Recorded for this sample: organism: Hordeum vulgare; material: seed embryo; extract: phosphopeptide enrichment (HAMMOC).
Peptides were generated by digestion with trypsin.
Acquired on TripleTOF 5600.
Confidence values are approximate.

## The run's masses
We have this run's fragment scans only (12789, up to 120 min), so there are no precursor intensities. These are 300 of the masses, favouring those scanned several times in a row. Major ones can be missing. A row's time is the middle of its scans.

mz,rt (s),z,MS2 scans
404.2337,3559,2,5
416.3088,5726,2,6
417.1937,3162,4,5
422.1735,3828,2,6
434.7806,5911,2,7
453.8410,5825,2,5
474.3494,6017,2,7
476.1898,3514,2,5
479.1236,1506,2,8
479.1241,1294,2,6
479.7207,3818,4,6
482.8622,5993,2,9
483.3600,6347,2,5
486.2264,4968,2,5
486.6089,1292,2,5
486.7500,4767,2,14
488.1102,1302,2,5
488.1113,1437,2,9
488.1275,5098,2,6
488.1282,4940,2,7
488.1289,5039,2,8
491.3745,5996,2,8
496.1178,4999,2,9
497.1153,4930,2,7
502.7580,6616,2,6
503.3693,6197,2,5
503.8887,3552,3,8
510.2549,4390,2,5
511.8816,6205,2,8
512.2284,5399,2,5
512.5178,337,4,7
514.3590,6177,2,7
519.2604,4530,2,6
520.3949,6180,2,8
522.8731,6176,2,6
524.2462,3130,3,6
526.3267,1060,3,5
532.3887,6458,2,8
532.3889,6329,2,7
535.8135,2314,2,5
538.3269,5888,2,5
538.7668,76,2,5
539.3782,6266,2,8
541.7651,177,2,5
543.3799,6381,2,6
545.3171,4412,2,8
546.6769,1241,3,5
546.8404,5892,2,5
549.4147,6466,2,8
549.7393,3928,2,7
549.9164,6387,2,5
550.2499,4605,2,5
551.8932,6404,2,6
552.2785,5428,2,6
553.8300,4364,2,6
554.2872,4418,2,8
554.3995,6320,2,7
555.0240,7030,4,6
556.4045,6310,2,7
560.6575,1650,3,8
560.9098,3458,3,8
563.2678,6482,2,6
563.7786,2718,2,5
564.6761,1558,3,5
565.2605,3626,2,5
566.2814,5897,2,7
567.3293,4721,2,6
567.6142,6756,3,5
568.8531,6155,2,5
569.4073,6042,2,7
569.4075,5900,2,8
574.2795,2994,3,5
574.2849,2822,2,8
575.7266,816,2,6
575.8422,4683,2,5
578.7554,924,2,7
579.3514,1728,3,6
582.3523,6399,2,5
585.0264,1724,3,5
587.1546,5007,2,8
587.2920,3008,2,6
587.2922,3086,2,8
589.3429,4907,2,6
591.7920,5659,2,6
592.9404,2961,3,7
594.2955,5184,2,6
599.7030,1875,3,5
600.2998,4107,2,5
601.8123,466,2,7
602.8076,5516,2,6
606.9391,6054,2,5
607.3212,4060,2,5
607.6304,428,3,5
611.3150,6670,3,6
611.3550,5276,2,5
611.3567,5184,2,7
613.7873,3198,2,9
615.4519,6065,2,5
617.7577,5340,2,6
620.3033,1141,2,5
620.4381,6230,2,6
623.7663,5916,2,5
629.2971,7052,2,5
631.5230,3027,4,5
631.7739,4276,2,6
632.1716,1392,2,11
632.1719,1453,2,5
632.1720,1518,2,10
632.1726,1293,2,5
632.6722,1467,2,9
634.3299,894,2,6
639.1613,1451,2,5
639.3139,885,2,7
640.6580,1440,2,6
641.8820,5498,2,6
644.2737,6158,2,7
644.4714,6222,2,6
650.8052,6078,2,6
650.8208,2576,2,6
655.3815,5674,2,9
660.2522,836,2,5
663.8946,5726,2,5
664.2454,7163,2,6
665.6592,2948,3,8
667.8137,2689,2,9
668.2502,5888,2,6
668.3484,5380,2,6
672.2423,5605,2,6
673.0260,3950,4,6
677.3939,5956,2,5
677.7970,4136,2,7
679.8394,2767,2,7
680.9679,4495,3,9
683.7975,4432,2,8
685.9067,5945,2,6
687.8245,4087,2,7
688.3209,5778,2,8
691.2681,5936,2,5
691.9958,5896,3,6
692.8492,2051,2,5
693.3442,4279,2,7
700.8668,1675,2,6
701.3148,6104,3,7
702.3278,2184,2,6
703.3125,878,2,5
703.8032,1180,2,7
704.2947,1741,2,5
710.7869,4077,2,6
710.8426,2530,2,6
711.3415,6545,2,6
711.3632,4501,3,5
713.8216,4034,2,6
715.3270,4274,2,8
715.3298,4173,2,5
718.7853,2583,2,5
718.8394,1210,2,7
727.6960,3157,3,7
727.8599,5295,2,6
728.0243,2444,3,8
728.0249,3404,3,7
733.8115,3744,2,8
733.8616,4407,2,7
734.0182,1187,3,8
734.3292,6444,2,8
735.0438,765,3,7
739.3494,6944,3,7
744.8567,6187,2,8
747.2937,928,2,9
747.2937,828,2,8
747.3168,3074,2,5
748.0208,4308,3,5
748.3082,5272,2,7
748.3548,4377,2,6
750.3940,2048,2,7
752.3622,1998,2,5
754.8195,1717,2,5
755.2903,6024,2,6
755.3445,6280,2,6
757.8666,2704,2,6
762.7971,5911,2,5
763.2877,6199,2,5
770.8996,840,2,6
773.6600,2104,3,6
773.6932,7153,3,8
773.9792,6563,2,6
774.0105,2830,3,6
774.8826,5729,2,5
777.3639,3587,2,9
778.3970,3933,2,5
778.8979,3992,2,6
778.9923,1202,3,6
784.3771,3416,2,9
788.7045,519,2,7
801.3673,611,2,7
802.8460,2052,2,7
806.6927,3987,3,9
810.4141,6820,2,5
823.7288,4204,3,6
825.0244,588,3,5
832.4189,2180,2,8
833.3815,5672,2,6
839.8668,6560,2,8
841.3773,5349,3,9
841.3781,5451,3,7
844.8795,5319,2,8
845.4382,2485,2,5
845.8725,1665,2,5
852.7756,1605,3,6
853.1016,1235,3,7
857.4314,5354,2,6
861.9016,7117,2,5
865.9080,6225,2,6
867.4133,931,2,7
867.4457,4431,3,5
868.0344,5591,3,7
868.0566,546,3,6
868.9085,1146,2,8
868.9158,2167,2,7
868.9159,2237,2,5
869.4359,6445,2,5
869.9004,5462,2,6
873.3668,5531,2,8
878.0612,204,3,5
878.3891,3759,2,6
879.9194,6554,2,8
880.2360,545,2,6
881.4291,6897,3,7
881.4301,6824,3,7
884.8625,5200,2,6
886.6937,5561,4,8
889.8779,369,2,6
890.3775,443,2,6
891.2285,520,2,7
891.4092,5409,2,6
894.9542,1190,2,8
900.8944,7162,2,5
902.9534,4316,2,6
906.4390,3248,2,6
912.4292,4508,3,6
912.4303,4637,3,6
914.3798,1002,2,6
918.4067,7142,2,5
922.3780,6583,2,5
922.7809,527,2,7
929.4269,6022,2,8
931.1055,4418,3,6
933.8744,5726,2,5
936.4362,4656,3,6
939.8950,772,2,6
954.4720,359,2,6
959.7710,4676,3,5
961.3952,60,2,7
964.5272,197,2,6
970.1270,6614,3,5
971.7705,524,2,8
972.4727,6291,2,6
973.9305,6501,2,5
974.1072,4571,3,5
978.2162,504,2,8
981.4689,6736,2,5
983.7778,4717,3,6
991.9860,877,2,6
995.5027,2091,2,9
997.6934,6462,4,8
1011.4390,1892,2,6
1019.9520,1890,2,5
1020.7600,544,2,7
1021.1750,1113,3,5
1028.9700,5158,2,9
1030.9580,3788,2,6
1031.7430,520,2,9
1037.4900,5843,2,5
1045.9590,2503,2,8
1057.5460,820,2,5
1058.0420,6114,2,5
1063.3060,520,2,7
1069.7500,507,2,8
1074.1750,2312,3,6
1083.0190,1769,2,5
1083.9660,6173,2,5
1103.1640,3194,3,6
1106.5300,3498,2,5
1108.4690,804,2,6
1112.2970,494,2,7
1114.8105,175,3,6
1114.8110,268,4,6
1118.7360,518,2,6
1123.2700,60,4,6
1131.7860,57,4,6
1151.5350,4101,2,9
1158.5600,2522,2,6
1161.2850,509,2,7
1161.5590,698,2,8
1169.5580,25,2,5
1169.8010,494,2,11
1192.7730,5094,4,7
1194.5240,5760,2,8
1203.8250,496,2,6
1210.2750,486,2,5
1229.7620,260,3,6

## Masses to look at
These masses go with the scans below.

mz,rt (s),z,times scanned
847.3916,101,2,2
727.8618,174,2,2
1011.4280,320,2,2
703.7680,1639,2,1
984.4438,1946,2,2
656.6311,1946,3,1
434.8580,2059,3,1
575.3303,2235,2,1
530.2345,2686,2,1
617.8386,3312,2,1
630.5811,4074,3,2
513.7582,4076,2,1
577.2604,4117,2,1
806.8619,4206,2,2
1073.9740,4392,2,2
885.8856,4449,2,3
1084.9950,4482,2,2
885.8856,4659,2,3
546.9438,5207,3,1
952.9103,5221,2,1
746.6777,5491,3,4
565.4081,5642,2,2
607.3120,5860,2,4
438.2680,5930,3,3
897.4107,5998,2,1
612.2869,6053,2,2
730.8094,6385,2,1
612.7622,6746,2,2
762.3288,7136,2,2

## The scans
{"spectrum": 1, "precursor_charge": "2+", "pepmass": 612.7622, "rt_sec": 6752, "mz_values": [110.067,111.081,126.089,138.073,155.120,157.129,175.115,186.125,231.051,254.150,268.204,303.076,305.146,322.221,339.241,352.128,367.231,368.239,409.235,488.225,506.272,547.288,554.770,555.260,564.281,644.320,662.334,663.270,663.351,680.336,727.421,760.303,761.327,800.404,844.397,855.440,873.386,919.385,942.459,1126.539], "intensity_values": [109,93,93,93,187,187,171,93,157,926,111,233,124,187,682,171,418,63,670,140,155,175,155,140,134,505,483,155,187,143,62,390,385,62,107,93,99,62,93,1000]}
Peak annotations: y_3 +PHR at 409.24, y_5 +SS(ph) at 663.27, y_6 +P at 760.30, y_7 +L at 873.39, b_3 +ALS(ph) at 352.13, y_6-H3PO4 at 662.33, b_3-H3PO4 at 254.15, b_4-H3PO4 at 367.23
Best match: ALS(ph)LPSS(ph)PHR
Probability correct: 70%
Alternatives: ALS(ph)LPS(ph)SPHR (prob. 20%)

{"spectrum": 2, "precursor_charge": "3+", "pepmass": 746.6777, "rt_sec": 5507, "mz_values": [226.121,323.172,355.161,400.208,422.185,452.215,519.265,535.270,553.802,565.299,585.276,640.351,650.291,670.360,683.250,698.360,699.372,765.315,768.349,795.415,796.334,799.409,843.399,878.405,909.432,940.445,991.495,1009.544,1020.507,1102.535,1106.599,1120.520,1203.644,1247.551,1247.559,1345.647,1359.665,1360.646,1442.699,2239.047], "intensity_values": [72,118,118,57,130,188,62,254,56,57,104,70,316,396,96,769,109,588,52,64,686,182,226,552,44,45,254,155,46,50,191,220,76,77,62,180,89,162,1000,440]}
Peak annotations: y_3 +C(cam)SR at 422.19, y_4 +L at 535.27, y_5 +D at 650.29, y_6 +D at 765.32, y_7 +L at 878.41, y_8 +L at 991.50, y_9 +E at 1120.52, y_11 +PQ at 1345.65, y_12 +P at 1442.70, b_6 at 683.25, b_7 +L at 796.33, b_11 at 1247.55, b_12 +L at 1360.65, y_9-H2O at 1102.54, b_6-H3PO4 at 585.28, b_7-H3PO4 at 698.36, b_8-H3PO4 at 795.42, b_10-H3PO4 at 1020.51, int PQ at 226.12, int PPQ at 323.17, int PQE at 355.16, int PPQE at 452.22, int PPQEL at 565.30
Best match: SSS(ph)RGQLPPQELLDDLC(cam)SR
Probability correct: 35%
Alternatives: SS(ph)SRGQLPPQELLDDLC(cam)SR (prob. 35%); S(ph)SSRGQLPPQELLDDLC(cam)SR (prob. 25%)

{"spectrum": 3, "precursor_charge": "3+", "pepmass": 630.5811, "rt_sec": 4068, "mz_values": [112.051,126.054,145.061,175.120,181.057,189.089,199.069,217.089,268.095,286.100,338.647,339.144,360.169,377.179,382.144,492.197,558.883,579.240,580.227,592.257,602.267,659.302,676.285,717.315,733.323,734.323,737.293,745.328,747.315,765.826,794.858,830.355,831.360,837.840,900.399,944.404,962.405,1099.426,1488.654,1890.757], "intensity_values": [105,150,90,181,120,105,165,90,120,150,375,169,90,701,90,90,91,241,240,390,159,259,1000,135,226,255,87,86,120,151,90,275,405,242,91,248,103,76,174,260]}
Peak annotations: y_1 +R at 175.12, y_3 +SD at 377.18, y_4 +D at 492.20, y_5 +S at 579.24, y_6 +P at 676.29, y_6++ at 338.65, y_7 +G at 733.32, y_8 +P at 830.36, y_12-H3PO4++ at 659.30, y_15-H3PO4 at 1488.65, b_2-H2O at 199.07, b_3-H2O at 286.10, b_10-H3PO4 at 962.41, a_2 at 189.09, int SG at 145.06
Best match: ESSGGGFRDS(ph)PGPSDSDR
Probability correct: 80%
Alternatives: ES(ph)SGGGFRDSPGPSDSDR (prob. 10%); ESS(ph)GGGFRDSPGPSDSDR (prob. 5%)

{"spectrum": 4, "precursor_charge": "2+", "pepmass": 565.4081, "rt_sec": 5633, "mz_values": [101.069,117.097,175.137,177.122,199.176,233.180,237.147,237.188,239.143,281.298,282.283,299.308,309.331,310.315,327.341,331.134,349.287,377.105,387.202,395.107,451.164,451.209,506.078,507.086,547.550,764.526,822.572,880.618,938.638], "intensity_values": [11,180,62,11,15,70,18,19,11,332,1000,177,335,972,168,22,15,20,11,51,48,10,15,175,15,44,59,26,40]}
Peak annotations: nothing assigned
Best match: unknown

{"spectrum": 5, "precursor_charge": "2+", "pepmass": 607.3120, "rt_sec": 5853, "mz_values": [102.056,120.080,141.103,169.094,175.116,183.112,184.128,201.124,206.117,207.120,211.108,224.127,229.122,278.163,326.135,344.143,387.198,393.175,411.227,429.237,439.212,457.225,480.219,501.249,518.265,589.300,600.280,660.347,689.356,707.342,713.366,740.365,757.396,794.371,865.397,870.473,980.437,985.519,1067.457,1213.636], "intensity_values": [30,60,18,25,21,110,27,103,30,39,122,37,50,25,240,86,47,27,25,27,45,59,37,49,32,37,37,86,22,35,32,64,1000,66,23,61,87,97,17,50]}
Peak annotations: y_1 +R at 175.12, y_5 at 518.27, y_6 +A at 589.30, y_7 +A at 660.35, y_8 +P at 757.40, y_9 +L at 870.47, y_10 +D at 985.52, b_2 +EV at 229.12, b_3 +D at 344.14, b_4 +L at 457.23, y_4-NH3 at 387.20, y_5-NH3 at 501.25, y_8-NH3 at 740.37, b_2-H2O at 211.11, b_3-H2O at 326.14, b_4-H2O at 439.21, a_1 at 102.06, a_2 at 201.12
Best match: EVDLPAANTGAR
Probability correct: 99%
Alternatives: -

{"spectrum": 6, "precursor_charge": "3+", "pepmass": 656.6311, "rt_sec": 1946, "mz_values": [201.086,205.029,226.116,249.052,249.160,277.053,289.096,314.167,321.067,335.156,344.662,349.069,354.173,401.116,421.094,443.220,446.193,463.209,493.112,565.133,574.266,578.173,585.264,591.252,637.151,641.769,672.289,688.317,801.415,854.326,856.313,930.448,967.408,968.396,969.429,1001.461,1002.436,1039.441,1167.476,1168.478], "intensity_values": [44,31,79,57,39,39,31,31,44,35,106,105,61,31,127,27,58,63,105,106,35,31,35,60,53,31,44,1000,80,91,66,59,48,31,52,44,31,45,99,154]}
Peak annotations: y_3 +QC(cam)R at 463.21, y_5 +PQ at 688.32, y_5++ at 344.66, y_6 +I at 801.42, y_7 +E at 930.45, b_6 at 854.33, b_7 +L at 967.41, b_9 +AE at 1167.48, a_2 at 249.16, int AE at 201.09, int C(cam)Q at 289.10, int C(cam)C(cam) at 321.07, int C(cam)C(cam)QE at 578.17
Best match: LYC(cam)C(cam)QELAEIPQQC(cam)R
Probability correct: 90%
Alternatives: -

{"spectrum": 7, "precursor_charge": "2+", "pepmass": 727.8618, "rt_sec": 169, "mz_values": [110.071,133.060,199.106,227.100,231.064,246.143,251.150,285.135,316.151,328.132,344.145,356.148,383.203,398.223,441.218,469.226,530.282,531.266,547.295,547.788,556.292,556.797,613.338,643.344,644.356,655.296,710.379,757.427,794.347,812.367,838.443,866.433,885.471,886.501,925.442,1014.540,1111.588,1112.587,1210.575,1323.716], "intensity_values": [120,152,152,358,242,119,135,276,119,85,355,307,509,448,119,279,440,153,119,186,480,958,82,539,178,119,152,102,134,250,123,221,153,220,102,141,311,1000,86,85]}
Peak annotations: y_1 +N at 133.06, y_2 +I at 246.14, y_3 +H at 383.20, y_4 +F at 530.28, y_5 +I at 643.34, y_7 +EL at 885.47, y_8 +E at 1014.54, y_9 +P at 1111.59, y_9++ at 556.29, b_2 +DD at 231.06, b_3 +L at 344.15, b_7 at 812.37, b_8 +I at 925.44, y_9-H2O++ at 547.30, y_9-NH3++ at 547.79, b_7-H2O at 794.35, a_3 at 316.15, int PE-CO at 199.11, int PE at 227.10, int HI at 251.15, int FH at 285.14, int LPEE at 469.23, imm(H) at 110.07
Best match: DDLPEELIFHIN
Probability correct: 99%
Alternatives: -

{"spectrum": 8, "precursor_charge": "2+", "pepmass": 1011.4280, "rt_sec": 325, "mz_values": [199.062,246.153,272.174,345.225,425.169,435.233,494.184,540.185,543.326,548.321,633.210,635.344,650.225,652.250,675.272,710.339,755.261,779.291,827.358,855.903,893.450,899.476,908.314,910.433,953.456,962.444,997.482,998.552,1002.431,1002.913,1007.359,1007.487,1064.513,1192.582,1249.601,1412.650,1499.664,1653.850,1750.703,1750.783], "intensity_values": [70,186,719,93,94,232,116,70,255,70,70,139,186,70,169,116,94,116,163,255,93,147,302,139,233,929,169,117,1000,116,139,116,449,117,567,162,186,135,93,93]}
Peak annotations: y_2 +PR at 272.17, y_3 +Y at 435.23, y_4 +L at 548.32, y_5 +S at 635.34, y_9 at 893.45, y_11 +GG at 1007.49, y_12 +G at 1064.51, y_14 +GA at 1192.58, y_15 +G at 1249.60, y_16 +Y at 1412.65, y_17 +S at 1499.66, y_20++ +GPG at 855.90, b_21 at 1750.70, b_6-H3PO4 at 425.17, b_8-H3PO4 at 675.27, prec-H3PO4++ at 962.44, prec-H2O++ at 1002.43, prec-NH3++ at 1002.91
Best match: S(ph)GSGPGSYGGAGGGGGGSSLYPR
Probability correct: 45%
Alternatives: SGS(ph)GPGSYGGAGGGGGGSSLYPR (prob. 35%); SGSGPGS(ph)YGGAGGGGGGSSLYPR (prob. 10%)

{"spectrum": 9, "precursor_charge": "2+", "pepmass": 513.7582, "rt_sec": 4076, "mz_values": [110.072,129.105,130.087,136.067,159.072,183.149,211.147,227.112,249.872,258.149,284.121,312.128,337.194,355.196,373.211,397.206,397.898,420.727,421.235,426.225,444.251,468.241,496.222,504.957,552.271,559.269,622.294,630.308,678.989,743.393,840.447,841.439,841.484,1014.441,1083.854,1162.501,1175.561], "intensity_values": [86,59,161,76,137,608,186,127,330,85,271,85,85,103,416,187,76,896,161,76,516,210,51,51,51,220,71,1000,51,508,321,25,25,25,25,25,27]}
Peak annotations: y_3 +PEK at 373.21, y_4 +A at 444.25, y_5 +D at 559.27, y_6 +A at 630.31, y_7 +I at 743.39, y_8 +P at 840.45, y_8++ at 420.73, b_3 +DAP at 284.12, b_4 +I at 397.21, b_5 +A at 468.24, y_1-NH3 at 130.09, y_2-H2O at 258.15, y_3-H2O at 355.20
Best match: DAPIADAPEK
Probability correct: 99%
Alternatives: -

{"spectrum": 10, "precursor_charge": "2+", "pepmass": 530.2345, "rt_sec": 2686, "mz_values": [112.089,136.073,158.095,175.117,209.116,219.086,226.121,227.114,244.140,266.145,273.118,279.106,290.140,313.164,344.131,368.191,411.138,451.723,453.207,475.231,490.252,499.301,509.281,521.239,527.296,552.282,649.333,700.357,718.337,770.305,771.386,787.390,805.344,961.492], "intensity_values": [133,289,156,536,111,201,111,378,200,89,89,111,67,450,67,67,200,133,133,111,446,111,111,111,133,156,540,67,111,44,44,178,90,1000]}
Peak annotations: y_1 +R at 175.12, y_3 +YD at 453.21, y_4 +V at 552.28, y_5 +P at 649.33, b_2 +SR at 244.14, b_3 +S(ph) at 411.14, y_1-NH3 at 158.10, y_2-NH3 at 273.12, b_2-NH3 at 227.11, b_3-H3PO4 at 313.16, b_5-H3PO4 at 509.28, prec-H2O++ at 521.24, imm(Y) at 136.07
Best match: SRS(ph)PVYDR
Probability correct: 99%
Alternatives: -

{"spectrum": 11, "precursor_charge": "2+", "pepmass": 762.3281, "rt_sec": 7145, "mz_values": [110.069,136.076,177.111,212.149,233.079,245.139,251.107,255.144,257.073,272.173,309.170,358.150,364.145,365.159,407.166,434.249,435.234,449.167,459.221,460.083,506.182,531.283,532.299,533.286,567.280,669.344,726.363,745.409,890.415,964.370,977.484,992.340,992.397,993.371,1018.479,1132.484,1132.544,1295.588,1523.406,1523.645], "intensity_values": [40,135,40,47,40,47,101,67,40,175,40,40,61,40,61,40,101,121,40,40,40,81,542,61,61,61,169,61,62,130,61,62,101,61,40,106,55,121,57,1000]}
Peak annotations: y_2 +PR at 272.17, y_3 +Y at 435.23, y_5 +HP at 669.34, y_6 +G at 726.36, y_8 +EY at 1018.48, y_11 +YGG at 1295.59, b_4 at 449.17, b_5 +G at 506.18, y_2-NH3 at 255.14, a_3 at 364.15, prec at 1523.65, int YGH at 358.15, imm(H) at 110.07, imm(Y) at 136.08
Best match: (ac)-ADYGGEYGHPYPR
Probability correct: 99%
Alternatives: -

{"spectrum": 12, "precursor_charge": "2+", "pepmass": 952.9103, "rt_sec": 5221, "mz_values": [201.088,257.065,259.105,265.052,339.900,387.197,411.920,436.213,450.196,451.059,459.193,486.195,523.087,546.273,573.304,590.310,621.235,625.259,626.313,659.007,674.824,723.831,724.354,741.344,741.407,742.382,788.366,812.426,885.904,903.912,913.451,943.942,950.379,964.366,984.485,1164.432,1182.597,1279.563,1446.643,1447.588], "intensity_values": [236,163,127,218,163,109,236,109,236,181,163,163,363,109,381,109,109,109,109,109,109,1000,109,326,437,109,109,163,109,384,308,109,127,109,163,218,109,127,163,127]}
Peak annotations: y_8 at 812.43, y_9 +T at 913.45, y_10 +A at 984.49, y_12 +PT at 1182.60, y_14 +PS(ph) at 1446.64, y_14++ at 723.83, y_15++ +E at 788.37, b_2 +AE at 201.09, b_11 at 1164.43, y_6-H2O at 626.31, y_7-NH3 at 724.35, prec-H3PO4++ at 903.91
Best match: AEEEPS(ph)PTATAPAPAEEK
Probability correct: 90%
Alternatives: -

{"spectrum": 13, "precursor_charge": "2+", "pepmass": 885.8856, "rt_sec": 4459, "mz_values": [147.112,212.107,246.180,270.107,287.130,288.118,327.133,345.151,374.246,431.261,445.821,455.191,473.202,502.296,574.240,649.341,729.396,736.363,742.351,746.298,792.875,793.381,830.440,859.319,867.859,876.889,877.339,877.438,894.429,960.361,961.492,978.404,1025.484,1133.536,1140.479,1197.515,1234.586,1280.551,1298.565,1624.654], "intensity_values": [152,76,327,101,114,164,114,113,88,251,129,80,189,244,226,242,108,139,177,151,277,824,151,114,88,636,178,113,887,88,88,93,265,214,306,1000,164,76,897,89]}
Peak annotations: y_1 +K at 147.11, y_2 +V at 246.18, y_3 +Q at 374.25, y_4 +G at 431.26, y_5 +A at 502.30, y_6 +M(ox) at 649.34, y_7 +S at 736.36, y_8 +G at 793.38, y_9 +T at 894.43, y_10 +M at 1025.48, y_12 +GD at 1197.52, y_13 +T at 1298.57, b_3 +DAT at 288.12, b_5 +GQ at 473.20, b_6 +T at 574.24, b_8 +GD at 746.30, b_9 +M at 877.34, b_17 at 1624.65, y_9-CH4SO at 830.44, y_13-H2O at 1280.55, b_3-H2O at 270.11, b_4-H2O at 327.13, b_5-H2O at 455.19, b_9-H2O at 859.32, b_10-H2O at 960.36, prec-H2O++ at 876.89
Best match: DATGQTGDMTGSM(ox)AGQVK
Probability correct: 99%
Alternatives: -

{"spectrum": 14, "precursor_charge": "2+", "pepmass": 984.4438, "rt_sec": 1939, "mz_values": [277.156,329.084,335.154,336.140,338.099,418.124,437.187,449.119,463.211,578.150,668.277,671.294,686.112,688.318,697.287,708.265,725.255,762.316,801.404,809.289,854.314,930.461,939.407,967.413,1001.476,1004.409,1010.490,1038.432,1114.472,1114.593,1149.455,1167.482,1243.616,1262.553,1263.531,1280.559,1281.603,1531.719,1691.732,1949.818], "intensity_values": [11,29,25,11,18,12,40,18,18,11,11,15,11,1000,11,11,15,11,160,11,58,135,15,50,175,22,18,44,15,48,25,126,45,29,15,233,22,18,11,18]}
The same neutral mass as scan 6, in a different charge state and at about the same time. The peaks in common include that scan's b_6, b_7, b_9, y_3, y_5, y_6 and y_7.
Peak annotations: y_2 +C(cam)R at 335.15, y_3 +Q at 463.21, y_5 +PQ at 688.32, y_6 +I at 801.40, y_7 +E at 930.46, y_8 +A at 1001.48, y_10 +EL at 1243.62, y_12 +C(cam)Q at 1531.72, y_13 +C(cam) at 1691.73, b_2 +LY at 277.16, b_3 +C(cam) at 437.19, b_6 +C(cam)QE at 854.31, b_7 +L at 967.41, b_8 +A at 1038.43, b_9 +E at 1167.48, b_10 +I at 1280.56, y_5-NH3 at 671.29, b_9-H2O at 1149.46, b_10-H2O at 1262.55, b_10-NH3 at 1263.53, a_7 at 939.41
Best match: LYC(cam)C(cam)QELAEIPQQC(cam)R
Probability correct: 99%
Alternatives: -

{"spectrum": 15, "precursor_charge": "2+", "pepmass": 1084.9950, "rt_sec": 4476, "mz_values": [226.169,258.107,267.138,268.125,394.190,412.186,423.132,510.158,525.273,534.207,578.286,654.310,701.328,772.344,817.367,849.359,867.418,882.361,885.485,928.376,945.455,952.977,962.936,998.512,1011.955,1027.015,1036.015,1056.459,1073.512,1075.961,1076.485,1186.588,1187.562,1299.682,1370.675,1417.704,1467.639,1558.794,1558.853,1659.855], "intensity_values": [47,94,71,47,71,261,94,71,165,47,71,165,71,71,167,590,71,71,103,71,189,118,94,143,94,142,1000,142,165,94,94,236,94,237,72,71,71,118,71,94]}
Peak annotations: y_4 at 525.27, y_5 +E at 654.31, y_7 +QY at 945.46, y_8 +Q at 1073.51, y_9 +L at 1186.59, y_10 +L at 1299.68, y_13 +TSA at 1558.79, y_14 +T at 1659.86, y_17++ +TGS at 952.98, b_4 at 423.13, b_5 +S at 510.16, b_18++ at 1011.96, y_2-NH3 at 258.11, y_8-NH3 at 1056.46, b_3-H3PO4 at 268.13, b_5-H3PO4 at 412.19, b_8-H3PO4 at 701.33, b_9-H3PO4 at 772.34, b_11-H3PO4 at 998.51, b_14-H3PO4 at 1417.70, prec-H3PO4++ at 1036.02, prec-NH3++ at 1076.49
Best match: S(ph)PTGSTTSALLQQYELHQQ
Probability correct: 98%
Alternatives: -

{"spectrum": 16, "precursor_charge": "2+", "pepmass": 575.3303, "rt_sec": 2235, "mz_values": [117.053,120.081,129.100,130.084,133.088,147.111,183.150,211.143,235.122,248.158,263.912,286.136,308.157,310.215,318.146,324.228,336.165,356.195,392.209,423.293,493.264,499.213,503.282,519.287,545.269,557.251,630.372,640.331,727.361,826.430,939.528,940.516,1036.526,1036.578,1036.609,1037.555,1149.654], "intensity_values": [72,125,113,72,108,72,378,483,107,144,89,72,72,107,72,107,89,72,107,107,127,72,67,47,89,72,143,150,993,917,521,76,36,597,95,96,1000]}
Peak annotations: y_1 +K at 147.11, y_2 +T at 248.16, y_4 +GS at 392.21, y_5 +T at 493.26, y_6 +F at 640.33, y_7 +S at 727.36, y_8 +V at 826.43, y_9 +L at 939.53, y_10 +P at 1036.58, b_2 +IP at 211.14, b_3 +L at 324.23, b_4 +V at 423.29, y_1-NH3 at 130.08, a_2 at 183.15, prec at 1149.65, imm(F) at 120.08
Best match: IPLVSFTGSTK
Probability correct: 99%
Alternatives: -

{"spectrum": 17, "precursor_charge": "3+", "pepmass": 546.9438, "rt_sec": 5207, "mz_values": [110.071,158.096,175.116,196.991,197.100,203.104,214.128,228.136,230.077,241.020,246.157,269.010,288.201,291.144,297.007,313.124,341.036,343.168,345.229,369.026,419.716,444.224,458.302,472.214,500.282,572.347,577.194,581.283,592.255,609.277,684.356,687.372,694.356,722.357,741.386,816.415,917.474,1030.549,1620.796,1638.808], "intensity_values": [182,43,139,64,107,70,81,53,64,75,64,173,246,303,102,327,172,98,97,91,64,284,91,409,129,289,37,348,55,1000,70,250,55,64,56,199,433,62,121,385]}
Peak annotations: y_1 +R at 175.12, y_2 +A at 246.16, y_3 +V at 345.23, y_4 +L at 458.30, y_5 +N at 572.35, y_6 +D at 687.37, y_7 +E at 816.42, y_8 +T at 917.47, y_9 +I at 1030.55, b_2 +GR at 214.13, b_3 +E at 343.17, b_4 +E at 472.21, b_5 +H at 609.28, b_6 +I at 722.36, y_1-NH3 at 158.10, b_2-NH3 at 197.10, b_5-NH3 at 592.26, a_6 at 694.36, prec at 1638.81, int DN at 230.08, imm(H) at 110.07
Best match: GREEHITEDNLVAR
Probability correct: 99%
Alternatives: -

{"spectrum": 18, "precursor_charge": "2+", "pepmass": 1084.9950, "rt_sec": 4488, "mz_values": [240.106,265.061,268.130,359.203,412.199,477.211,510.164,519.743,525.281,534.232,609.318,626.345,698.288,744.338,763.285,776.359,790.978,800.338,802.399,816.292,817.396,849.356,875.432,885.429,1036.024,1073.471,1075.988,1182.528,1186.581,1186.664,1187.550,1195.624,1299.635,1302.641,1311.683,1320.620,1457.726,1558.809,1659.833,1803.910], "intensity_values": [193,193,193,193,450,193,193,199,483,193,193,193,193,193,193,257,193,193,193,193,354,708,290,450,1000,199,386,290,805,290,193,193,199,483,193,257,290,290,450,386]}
Same precursor as scan 15 and at about the same time. The peaks in common include that scan's b_5, y_4, y_9, y_13 and y_14.
Peak annotations: y_3 +HQQ at 412.20, y_4 +L at 525.28, y_6 +YE at 817.40, y_9 +LQQ at 1186.58, y_12 +SAL at 1457.73, y_13 +T at 1558.81, y_14 +T at 1659.83, y_16 +GS at 1803.91, b_2 +S(ph)P at 265.06, b_5 +TGS at 510.16, b_3-H3PO4 at 268.13, b_10-H3PO4 at 885.43, prec-H3PO4++ at 1036.02, prec-H2O++ at 1075.99
Best match: S(ph)PTGSTTSALLQQYELHQQ
Probability correct: 99%
Alternatives: -

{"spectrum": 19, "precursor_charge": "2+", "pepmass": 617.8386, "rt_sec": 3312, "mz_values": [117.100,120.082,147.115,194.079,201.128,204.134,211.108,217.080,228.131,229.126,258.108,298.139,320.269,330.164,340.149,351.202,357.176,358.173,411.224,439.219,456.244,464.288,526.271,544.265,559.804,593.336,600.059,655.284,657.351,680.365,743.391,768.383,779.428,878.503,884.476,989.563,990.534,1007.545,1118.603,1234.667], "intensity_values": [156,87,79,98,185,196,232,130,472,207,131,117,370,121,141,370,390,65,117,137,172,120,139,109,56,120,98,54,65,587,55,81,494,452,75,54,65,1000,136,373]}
Peak annotations: y_1 +K at 147.12, y_2 +G at 204.13, y_3 +F at 351.20, y_4 +I at 464.29, y_5 +E at 593.34, y_6 +S at 680.37, y_7 +V at 779.43, y_8 +V at 878.50, y_9 +E at 1007.55, b_2 +VQ at 228.13, b_3 +E at 357.18, b_4 +V at 456.24, b_8 at 884.48, y_9-NH3 at 990.53, b_2-NH3 at 211.11, b_3-NH3 at 340.15, b_4-NH3 at 439.22, prec at 1234.67, int QE at 258.11, imm(F) at 120.08
Best match: VQEVVSEIFGK
Probability correct: 99%
Alternatives: -

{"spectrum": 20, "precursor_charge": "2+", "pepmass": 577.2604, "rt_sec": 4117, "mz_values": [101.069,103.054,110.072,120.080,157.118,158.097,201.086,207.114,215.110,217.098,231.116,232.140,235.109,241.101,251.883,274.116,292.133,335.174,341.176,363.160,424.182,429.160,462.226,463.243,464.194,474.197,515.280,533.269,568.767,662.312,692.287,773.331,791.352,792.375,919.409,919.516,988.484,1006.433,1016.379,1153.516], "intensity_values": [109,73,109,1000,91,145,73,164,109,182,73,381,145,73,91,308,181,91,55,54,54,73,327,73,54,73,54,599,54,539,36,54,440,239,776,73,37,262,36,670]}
Peak annotations: y_2 +GR at 232.14, y_4 +TE at 462.23, y_5 +A at 533.27, y_6 +E at 662.31, y_7 +E at 791.35, y_9 +GA at 919.41, y_10 +S at 1006.43, b_2 +FS at 235.11, b_3 +G at 292.13, b_4 +A at 363.16, b_7 +EEA at 692.29, y_2-NH3 at 215.11, y_7-H2O at 773.33, b_2-H2O at 217.10, b_3-H2O at 274.12, b_5-H2O at 474.20, a_2 at 207.11, prec at 1153.52, int AE at 201.09, imm(F) at 120.08
Best match: FSGAEEATEGR
Probability correct: 99%
Alternatives: -

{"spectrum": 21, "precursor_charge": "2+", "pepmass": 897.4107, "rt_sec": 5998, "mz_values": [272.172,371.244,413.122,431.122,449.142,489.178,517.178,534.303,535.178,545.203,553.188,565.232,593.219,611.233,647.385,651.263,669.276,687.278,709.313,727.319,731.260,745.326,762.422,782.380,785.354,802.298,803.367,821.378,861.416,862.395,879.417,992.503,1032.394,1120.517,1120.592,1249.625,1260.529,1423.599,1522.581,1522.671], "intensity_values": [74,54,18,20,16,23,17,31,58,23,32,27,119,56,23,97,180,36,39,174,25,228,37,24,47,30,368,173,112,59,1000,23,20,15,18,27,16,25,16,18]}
Peak annotations: y_2 +PR at 272.17, y_3 +V at 371.24, y_4 +Y at 534.30, y_5 +L at 647.39, y_6 +D at 762.42, y_10 at 1120.59, y_11 +E at 1249.63, b_4 at 545.20, b_6 +EG at 731.26, b_7 +A at 802.30, b_9 +MV at 1032.39, b_11 +DL at 1260.53, b_12 +Y at 1423.60, b_13 +V at 1522.67
Best match: (ac)-MQNEEGAMVDLYVPR
Probability correct: 90%
Alternatives: -

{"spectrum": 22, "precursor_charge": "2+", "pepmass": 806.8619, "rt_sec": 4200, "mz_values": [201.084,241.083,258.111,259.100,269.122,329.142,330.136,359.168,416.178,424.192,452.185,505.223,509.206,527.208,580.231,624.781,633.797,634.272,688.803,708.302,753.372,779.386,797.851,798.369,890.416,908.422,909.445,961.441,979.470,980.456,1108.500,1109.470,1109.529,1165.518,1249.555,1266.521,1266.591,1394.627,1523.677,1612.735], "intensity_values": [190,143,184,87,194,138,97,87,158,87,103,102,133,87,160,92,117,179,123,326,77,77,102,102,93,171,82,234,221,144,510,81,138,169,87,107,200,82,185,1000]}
Peak annotations: y_5 at 505.22, y_6 +E at 634.27, b_5 at 452.19, b_6 +G at 509.21, b_8 +AQ at 708.30, b_10 +VT at 908.42, b_11 +A at 979.47, b_12 +E at 1108.50, b_13 +G at 1165.52, b_14 +T at 1266.59, b_14++ at 633.80, b_15 +Q at 1394.63, b_16 +E at 1523.68, y_2-H2O at 201.08, y_3-H2O at 329.14, y_3-NH3 at 330.14, b_10-H2O at 890.42, b_11-H2O at 961.44, b_14-NH3 at 1249.56, b_14-H2O++ at 624.78, b_15-H2O++ at 688.80, a_5 at 424.19, prec-H2O++ at 797.85, int EGTQ at 416.18
Best match: DAGAHGAQVTAEGTQEA
Probability correct: 99%
Alternatives: -

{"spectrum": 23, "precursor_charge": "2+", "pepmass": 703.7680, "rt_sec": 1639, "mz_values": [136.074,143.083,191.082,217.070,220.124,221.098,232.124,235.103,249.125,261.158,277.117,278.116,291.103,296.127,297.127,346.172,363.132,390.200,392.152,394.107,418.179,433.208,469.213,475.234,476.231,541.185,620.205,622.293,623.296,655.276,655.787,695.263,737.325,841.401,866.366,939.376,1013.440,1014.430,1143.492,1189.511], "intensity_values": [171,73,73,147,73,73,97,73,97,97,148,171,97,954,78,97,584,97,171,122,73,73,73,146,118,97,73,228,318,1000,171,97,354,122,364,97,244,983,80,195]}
Peak annotations: y_4 at 475.23, y_5 +F at 622.29, y_6 +D at 737.33, y_7 +E at 866.37, y_8 +F at 1013.44, b_3 +S(ph)PE at 394.11, b_3-H3PO4 at 296.13, prec-NH3++ at 695.26
Best match: S(ph)PEFEDFENGR
Probability correct: 99%
Alternatives: -

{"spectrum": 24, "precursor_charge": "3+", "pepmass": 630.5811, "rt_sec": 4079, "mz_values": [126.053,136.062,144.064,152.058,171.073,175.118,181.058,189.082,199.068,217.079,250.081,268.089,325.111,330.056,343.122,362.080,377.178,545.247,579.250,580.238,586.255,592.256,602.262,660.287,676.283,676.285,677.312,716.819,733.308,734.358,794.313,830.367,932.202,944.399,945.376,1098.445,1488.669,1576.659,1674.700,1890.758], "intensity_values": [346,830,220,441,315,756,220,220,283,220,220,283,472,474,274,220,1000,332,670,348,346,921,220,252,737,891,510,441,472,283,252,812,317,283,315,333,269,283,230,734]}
Peak annotations: y_1 +R at 175.12, y_3 +SD at 377.18, y_6 +PSD at 676.29, y_7 +G at 733.31, y_8 +P at 830.37, b_2 +ES at 217.08, y_15-H3PO4 at 1488.67, b_2-H2O at 199.07, b_4-H2O at 343.12, a_2 at 189.08
Best match: ESSGGGFRDS(ph)PGPSDSDR
Probability correct: 50%
Alternatives: ESS(ph)GGGFRDSPGPSDSDR (prob. 35%)

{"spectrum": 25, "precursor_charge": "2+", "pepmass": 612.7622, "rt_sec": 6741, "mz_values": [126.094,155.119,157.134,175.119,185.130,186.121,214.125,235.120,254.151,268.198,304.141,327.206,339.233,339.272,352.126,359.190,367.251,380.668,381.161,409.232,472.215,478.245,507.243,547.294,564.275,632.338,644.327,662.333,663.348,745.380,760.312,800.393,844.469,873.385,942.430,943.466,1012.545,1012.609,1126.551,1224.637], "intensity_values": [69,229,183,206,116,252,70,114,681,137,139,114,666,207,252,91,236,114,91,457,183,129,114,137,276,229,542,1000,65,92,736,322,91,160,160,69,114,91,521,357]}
Peak annotations: y_1 +R at 175.12, y_3 +PH at 409.23, y_6 +PSS(ph) at 760.31, y_6++ at 380.67, y_7 +L at 873.39, b_2 +AL at 185.13, b_3 +S(ph) at 352.13, y_4-H3PO4 at 478.25, y_6-H3PO4 at 662.33, y_8-H3PO4 at 942.43, b_3-H3PO4 at 254.15, a_2 at 157.13, int PH at 235.12
Best match: ALS(ph)LPSS(ph)PHR
Probability correct: 95%
Alternatives: -

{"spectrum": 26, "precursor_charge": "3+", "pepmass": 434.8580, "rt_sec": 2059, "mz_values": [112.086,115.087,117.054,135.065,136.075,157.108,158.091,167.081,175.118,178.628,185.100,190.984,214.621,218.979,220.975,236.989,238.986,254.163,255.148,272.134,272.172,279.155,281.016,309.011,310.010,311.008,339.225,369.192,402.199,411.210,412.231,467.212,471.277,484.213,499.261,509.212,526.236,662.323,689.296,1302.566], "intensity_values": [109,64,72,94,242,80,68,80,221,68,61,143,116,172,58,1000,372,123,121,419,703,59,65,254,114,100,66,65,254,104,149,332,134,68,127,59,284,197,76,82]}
Peak annotations: y_1 +R at 175.12, y_2 +P at 272.17, b_2++ +RR at 157.11, b_3++ +D at 214.62, b_4++ +D at 272.13, y_1-NH3 at 158.09, y_2-H2O at 254.16, y_4-H3PO4 at 412.23, y_5-H3PO4 at 499.26, y_6-H3PO4 at 662.32, b_3-NH3 at 411.21, b_4-NH3 at 526.24, b_5-NH3 at 689.30, b_8-H3PO4++ at 467.21, prec-H3PO4+++ at 402.20, imm(R-NH3) at 112.09, imm(Y) at 136.08
Best match: RRDDYSAS(ph)PR
Probability correct: 99%
Alternatives: -

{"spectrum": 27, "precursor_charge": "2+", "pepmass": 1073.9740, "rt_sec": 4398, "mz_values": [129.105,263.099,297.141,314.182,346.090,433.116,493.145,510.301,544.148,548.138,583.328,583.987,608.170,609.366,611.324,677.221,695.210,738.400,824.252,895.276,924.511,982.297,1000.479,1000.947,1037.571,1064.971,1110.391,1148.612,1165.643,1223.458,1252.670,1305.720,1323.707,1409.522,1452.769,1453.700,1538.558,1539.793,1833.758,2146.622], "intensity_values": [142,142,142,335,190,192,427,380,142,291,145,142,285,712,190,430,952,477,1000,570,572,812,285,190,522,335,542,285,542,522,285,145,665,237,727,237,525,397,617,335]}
Peak annotations: y_4 at 493.15, y_5 +D at 608.17, y_6 +S at 695.21, y_7 +E at 824.25, y_8 +A at 895.28, y_9 +S at 982.30, y_10 +Q at 1110.39, y_11 +L at 1223.46, y_12 +W at 1409.52, y_13 +E at 1538.56, y_16 +PVV at 1833.76, b_3 +NAK at 314.18, b_5 +PV at 510.30, b_6 +V at 609.37, b_7 +E at 738.40, b_8 +W at 924.51, b_9 +L at 1037.57, b_10 +Q at 1165.64, b_10++ at 583.33, b_11 +S at 1252.67, b_12 +A at 1323.71, b_13 +E at 1452.77, b_14 +S at 1539.79, b_10-NH3 at 1148.61, b_12-H2O at 1305.72, prec-H2O++ at 1064.97, int DDD at 346.09, int PVVEW at 611.32
Best match: NAKPVVEWLQSAESDDDDE
Probability correct: 99%
Alternatives: -

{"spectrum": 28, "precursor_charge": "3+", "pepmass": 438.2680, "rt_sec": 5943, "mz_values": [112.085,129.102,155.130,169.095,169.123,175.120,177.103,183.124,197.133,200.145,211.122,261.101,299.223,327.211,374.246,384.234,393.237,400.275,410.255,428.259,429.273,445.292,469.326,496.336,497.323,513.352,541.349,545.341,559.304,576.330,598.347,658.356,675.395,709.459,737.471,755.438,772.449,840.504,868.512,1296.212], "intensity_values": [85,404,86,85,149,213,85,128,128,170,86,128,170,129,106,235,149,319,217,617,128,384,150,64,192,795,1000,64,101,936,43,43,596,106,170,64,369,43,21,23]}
Peak annotations: y_1 +R at 175.12, y_3 +KA at 374.25, y_4 +A at 445.29, y_5 +M at 576.33, y_6 +V at 675.40, y_7 +P at 772.45, b_3 +RAV at 327.21, b_4 +T at 428.26, b_5 +I at 541.35, b_7 +PV at 737.47, b_8 +M at 868.51, y_5-NH3 at 559.30, y_7-NH3 at 755.44, b_2-NH3 at 211.12, b_4-H2O at 410.26, a_3 at 299.22, a_5 at 513.35
Best match: RAVTIPVMAKAR
Probability correct: 99%
Alternatives: -

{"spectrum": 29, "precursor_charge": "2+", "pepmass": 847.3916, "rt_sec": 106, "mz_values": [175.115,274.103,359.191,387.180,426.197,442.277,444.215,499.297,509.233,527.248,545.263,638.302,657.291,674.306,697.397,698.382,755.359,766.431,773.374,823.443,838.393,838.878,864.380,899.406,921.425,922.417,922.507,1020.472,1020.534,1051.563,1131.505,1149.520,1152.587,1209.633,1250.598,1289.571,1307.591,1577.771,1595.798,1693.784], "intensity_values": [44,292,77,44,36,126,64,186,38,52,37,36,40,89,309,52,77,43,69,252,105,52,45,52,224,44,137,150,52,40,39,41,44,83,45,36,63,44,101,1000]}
Peak annotations: y_4 at 442.28, y_5 +G at 499.30, y_7 +PT at 697.40, y_8 +S(ph) at 864.38, y_9 +G at 921.43, y_10 +V at 1020.47, y_11 +E at 1149.52, y_12 +T at 1250.60, y_13 +G at 1307.59, b_3 +SAD at 274.10, b_4 +L at 387.18, b_5 +G at 444.22, b_6 +T at 545.26, b_7 +E at 674.31, b_8 +V at 773.37, y_8-H3PO4 at 766.43, y_9-H3PO4 at 823.44, y_10-H3PO4 at 922.51, y_11-H3PO4 at 1051.56, y_11-H2O at 1131.51, y_12-H3PO4 at 1152.59, y_13-H3PO4 at 1209.63, y_13-H2O at 1289.57, b_5-H2O at 426.20, b_6-H2O at 527.25, b_8-H2O at 755.36, b_10-H3PO4 at 899.41, a_4 at 359.19, prec-H2O++ at 838.39, prec-NH3++ at 838.88, prec at 1693.78
Best match: SADLGTEVGS(ph)PTGPAVR
Probability correct: 99%
Alternatives: -

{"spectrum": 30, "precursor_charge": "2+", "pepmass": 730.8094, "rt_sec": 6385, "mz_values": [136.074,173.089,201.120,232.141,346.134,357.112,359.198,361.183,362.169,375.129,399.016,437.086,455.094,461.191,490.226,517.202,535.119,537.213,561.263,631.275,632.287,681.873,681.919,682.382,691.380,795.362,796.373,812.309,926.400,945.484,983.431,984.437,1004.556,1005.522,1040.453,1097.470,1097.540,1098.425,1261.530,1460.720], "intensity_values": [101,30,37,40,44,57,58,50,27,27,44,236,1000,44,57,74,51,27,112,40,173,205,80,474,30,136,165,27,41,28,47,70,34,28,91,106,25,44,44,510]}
Peak annotations: y_2 +GR at 232.14, y_3 +E at 361.18, y_4 +E at 490.23, y_5 +A at 561.26, y_7 +YA at 795.36, y_8 +M at 926.40, y_9 +G at 983.43, y_10 +G at 1040.45, y_11 +G at 1097.47, b_6-H2O at 517.20, a_2 at 173.09, imm(Y) at 136.07
Best match: EAYGGGMYAAEEGR
Probability correct: 99%
Alternatives: -

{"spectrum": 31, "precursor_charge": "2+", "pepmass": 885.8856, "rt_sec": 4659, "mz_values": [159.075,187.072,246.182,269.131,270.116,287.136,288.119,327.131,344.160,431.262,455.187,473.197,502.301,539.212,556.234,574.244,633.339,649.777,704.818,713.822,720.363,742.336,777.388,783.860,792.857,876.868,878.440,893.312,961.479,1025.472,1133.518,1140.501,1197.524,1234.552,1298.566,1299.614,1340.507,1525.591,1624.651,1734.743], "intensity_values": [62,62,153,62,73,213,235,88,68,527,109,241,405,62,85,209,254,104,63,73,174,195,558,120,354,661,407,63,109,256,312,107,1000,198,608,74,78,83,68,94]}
The same precursor as scan 13, but 3 min later. A modification may sit on another residue here, which would move the fragments between the two sites. The peaks in common include scan 13's b_6, b_17, y_2, y_4, y_5, y_10, y_12 and y_13.
Peak annotations: y_2 +VK at 246.18, y_4 +GQ at 431.26, y_5 +A at 502.30, y_6 +M at 633.34, y_7 +S at 720.36, y_8 +G at 777.39, y_9 +T at 878.44, y_10 +M(ox) at 1025.47, y_11 +D at 1140.50, y_12 +G at 1197.52, y_13 +T at 1298.57, y_13++ at 649.78, y_14++ +Q at 713.82, y_15++ +G at 742.34, y_16++ +T at 792.86, b_2 +DA at 187.07, b_3 +T at 288.12, b_5 +GQ at 473.20, b_6 +T at 574.24, b_14 at 1340.51, b_16 +GQ at 1525.59, b_17 +V at 1624.65, y_10-CH4SO at 961.48, y_12-CH4SO at 1133.52, y_14-H2O++ at 704.82, y_16-H2O++ at 783.86, b_4-H2O at 327.13, b_5-H2O at 455.19, b_6-H2O at 556.23, a_2 at 159.08, prec-H2O++ at 876.87, int TGQ at 287.14
Best match: DATGQTGDM(ox)TGSMAGQVK
Probability correct: 99%
Alternatives: -

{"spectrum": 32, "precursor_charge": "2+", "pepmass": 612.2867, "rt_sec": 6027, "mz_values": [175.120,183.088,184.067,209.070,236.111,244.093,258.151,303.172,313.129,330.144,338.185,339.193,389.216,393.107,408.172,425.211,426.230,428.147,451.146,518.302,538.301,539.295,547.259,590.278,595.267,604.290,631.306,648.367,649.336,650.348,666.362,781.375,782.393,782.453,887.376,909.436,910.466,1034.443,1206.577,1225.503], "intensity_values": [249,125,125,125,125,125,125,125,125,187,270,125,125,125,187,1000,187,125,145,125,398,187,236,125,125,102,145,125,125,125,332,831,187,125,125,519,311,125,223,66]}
Peak annotations: y_1 +R at 175.12, y_2 +Y at 338.19, y_3 +S at 425.21, y_4 +L at 538.30, y_5 +Q at 666.36, y_6 +D at 781.38, y_7 +Q at 909.44, y_5-NH3 at 649.34, y_9-NH3++ at 547.26, int QD at 244.09, int SNQ at 330.14
Best match: (ac)-ASNQDQLSYR
Probability correct: 99%
Alternatives: -

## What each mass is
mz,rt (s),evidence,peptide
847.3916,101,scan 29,SADLGTEVGS(ph)PTGPAVR
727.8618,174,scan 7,DDLPEELIFHIN
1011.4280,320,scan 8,S(ph)GSGPGSYGGAGGGGGGSSLYPR (site uncertain)
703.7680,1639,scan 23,S(ph)PEFEDFENGR
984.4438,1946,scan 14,LYC(cam)C(cam)QELAEIPQQC(cam)R
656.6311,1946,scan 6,LYC(cam)C(cam)QELAEIPQQC(cam)R
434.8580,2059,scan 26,RRDDYSAS(ph)PR
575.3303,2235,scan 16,IPLVSFTGSTK
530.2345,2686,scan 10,SRS(ph)PVYDR
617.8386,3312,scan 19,VQEVVSEIFGK
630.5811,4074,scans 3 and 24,ESSGGGFRDS(ph)PGPSDSDR (site uncertain)
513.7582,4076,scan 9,DAPIADAPEK
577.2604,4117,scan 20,FSGAEEATEGR
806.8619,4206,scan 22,DAGAHGAQVTAEGTQEA
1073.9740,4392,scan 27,NAKPVVEWLQSAESDDDDE
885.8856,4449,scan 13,DATGQTGDMTGSM(ox)AGQVK
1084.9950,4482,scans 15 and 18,S(ph)PTGSTTSALLQQYELHQQ
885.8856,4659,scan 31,DATGQTGDM(ox)TGSMAGQVK
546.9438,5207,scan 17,GREEHITEDNLVAR
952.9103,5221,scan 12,AEEEPS(ph)PTATAPAPAEEK
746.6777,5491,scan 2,SSS(ph)RGQLPPQELLDDLC(cam)SR (site uncertain)
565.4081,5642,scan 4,unknown
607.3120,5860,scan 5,EVDLPAANTGAR
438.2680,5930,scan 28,RAVTIPVMAKAR
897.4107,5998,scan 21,(ac)-MQNEEGAMVDLYVPR
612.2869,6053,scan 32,(ac)-ASNQDQLSYR
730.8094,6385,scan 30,EAYGGGMYAAEEGR
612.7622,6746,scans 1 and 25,ALS(ph)LPSS(ph)PHR
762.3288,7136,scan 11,(ac)-ADYGGEYGHPYPR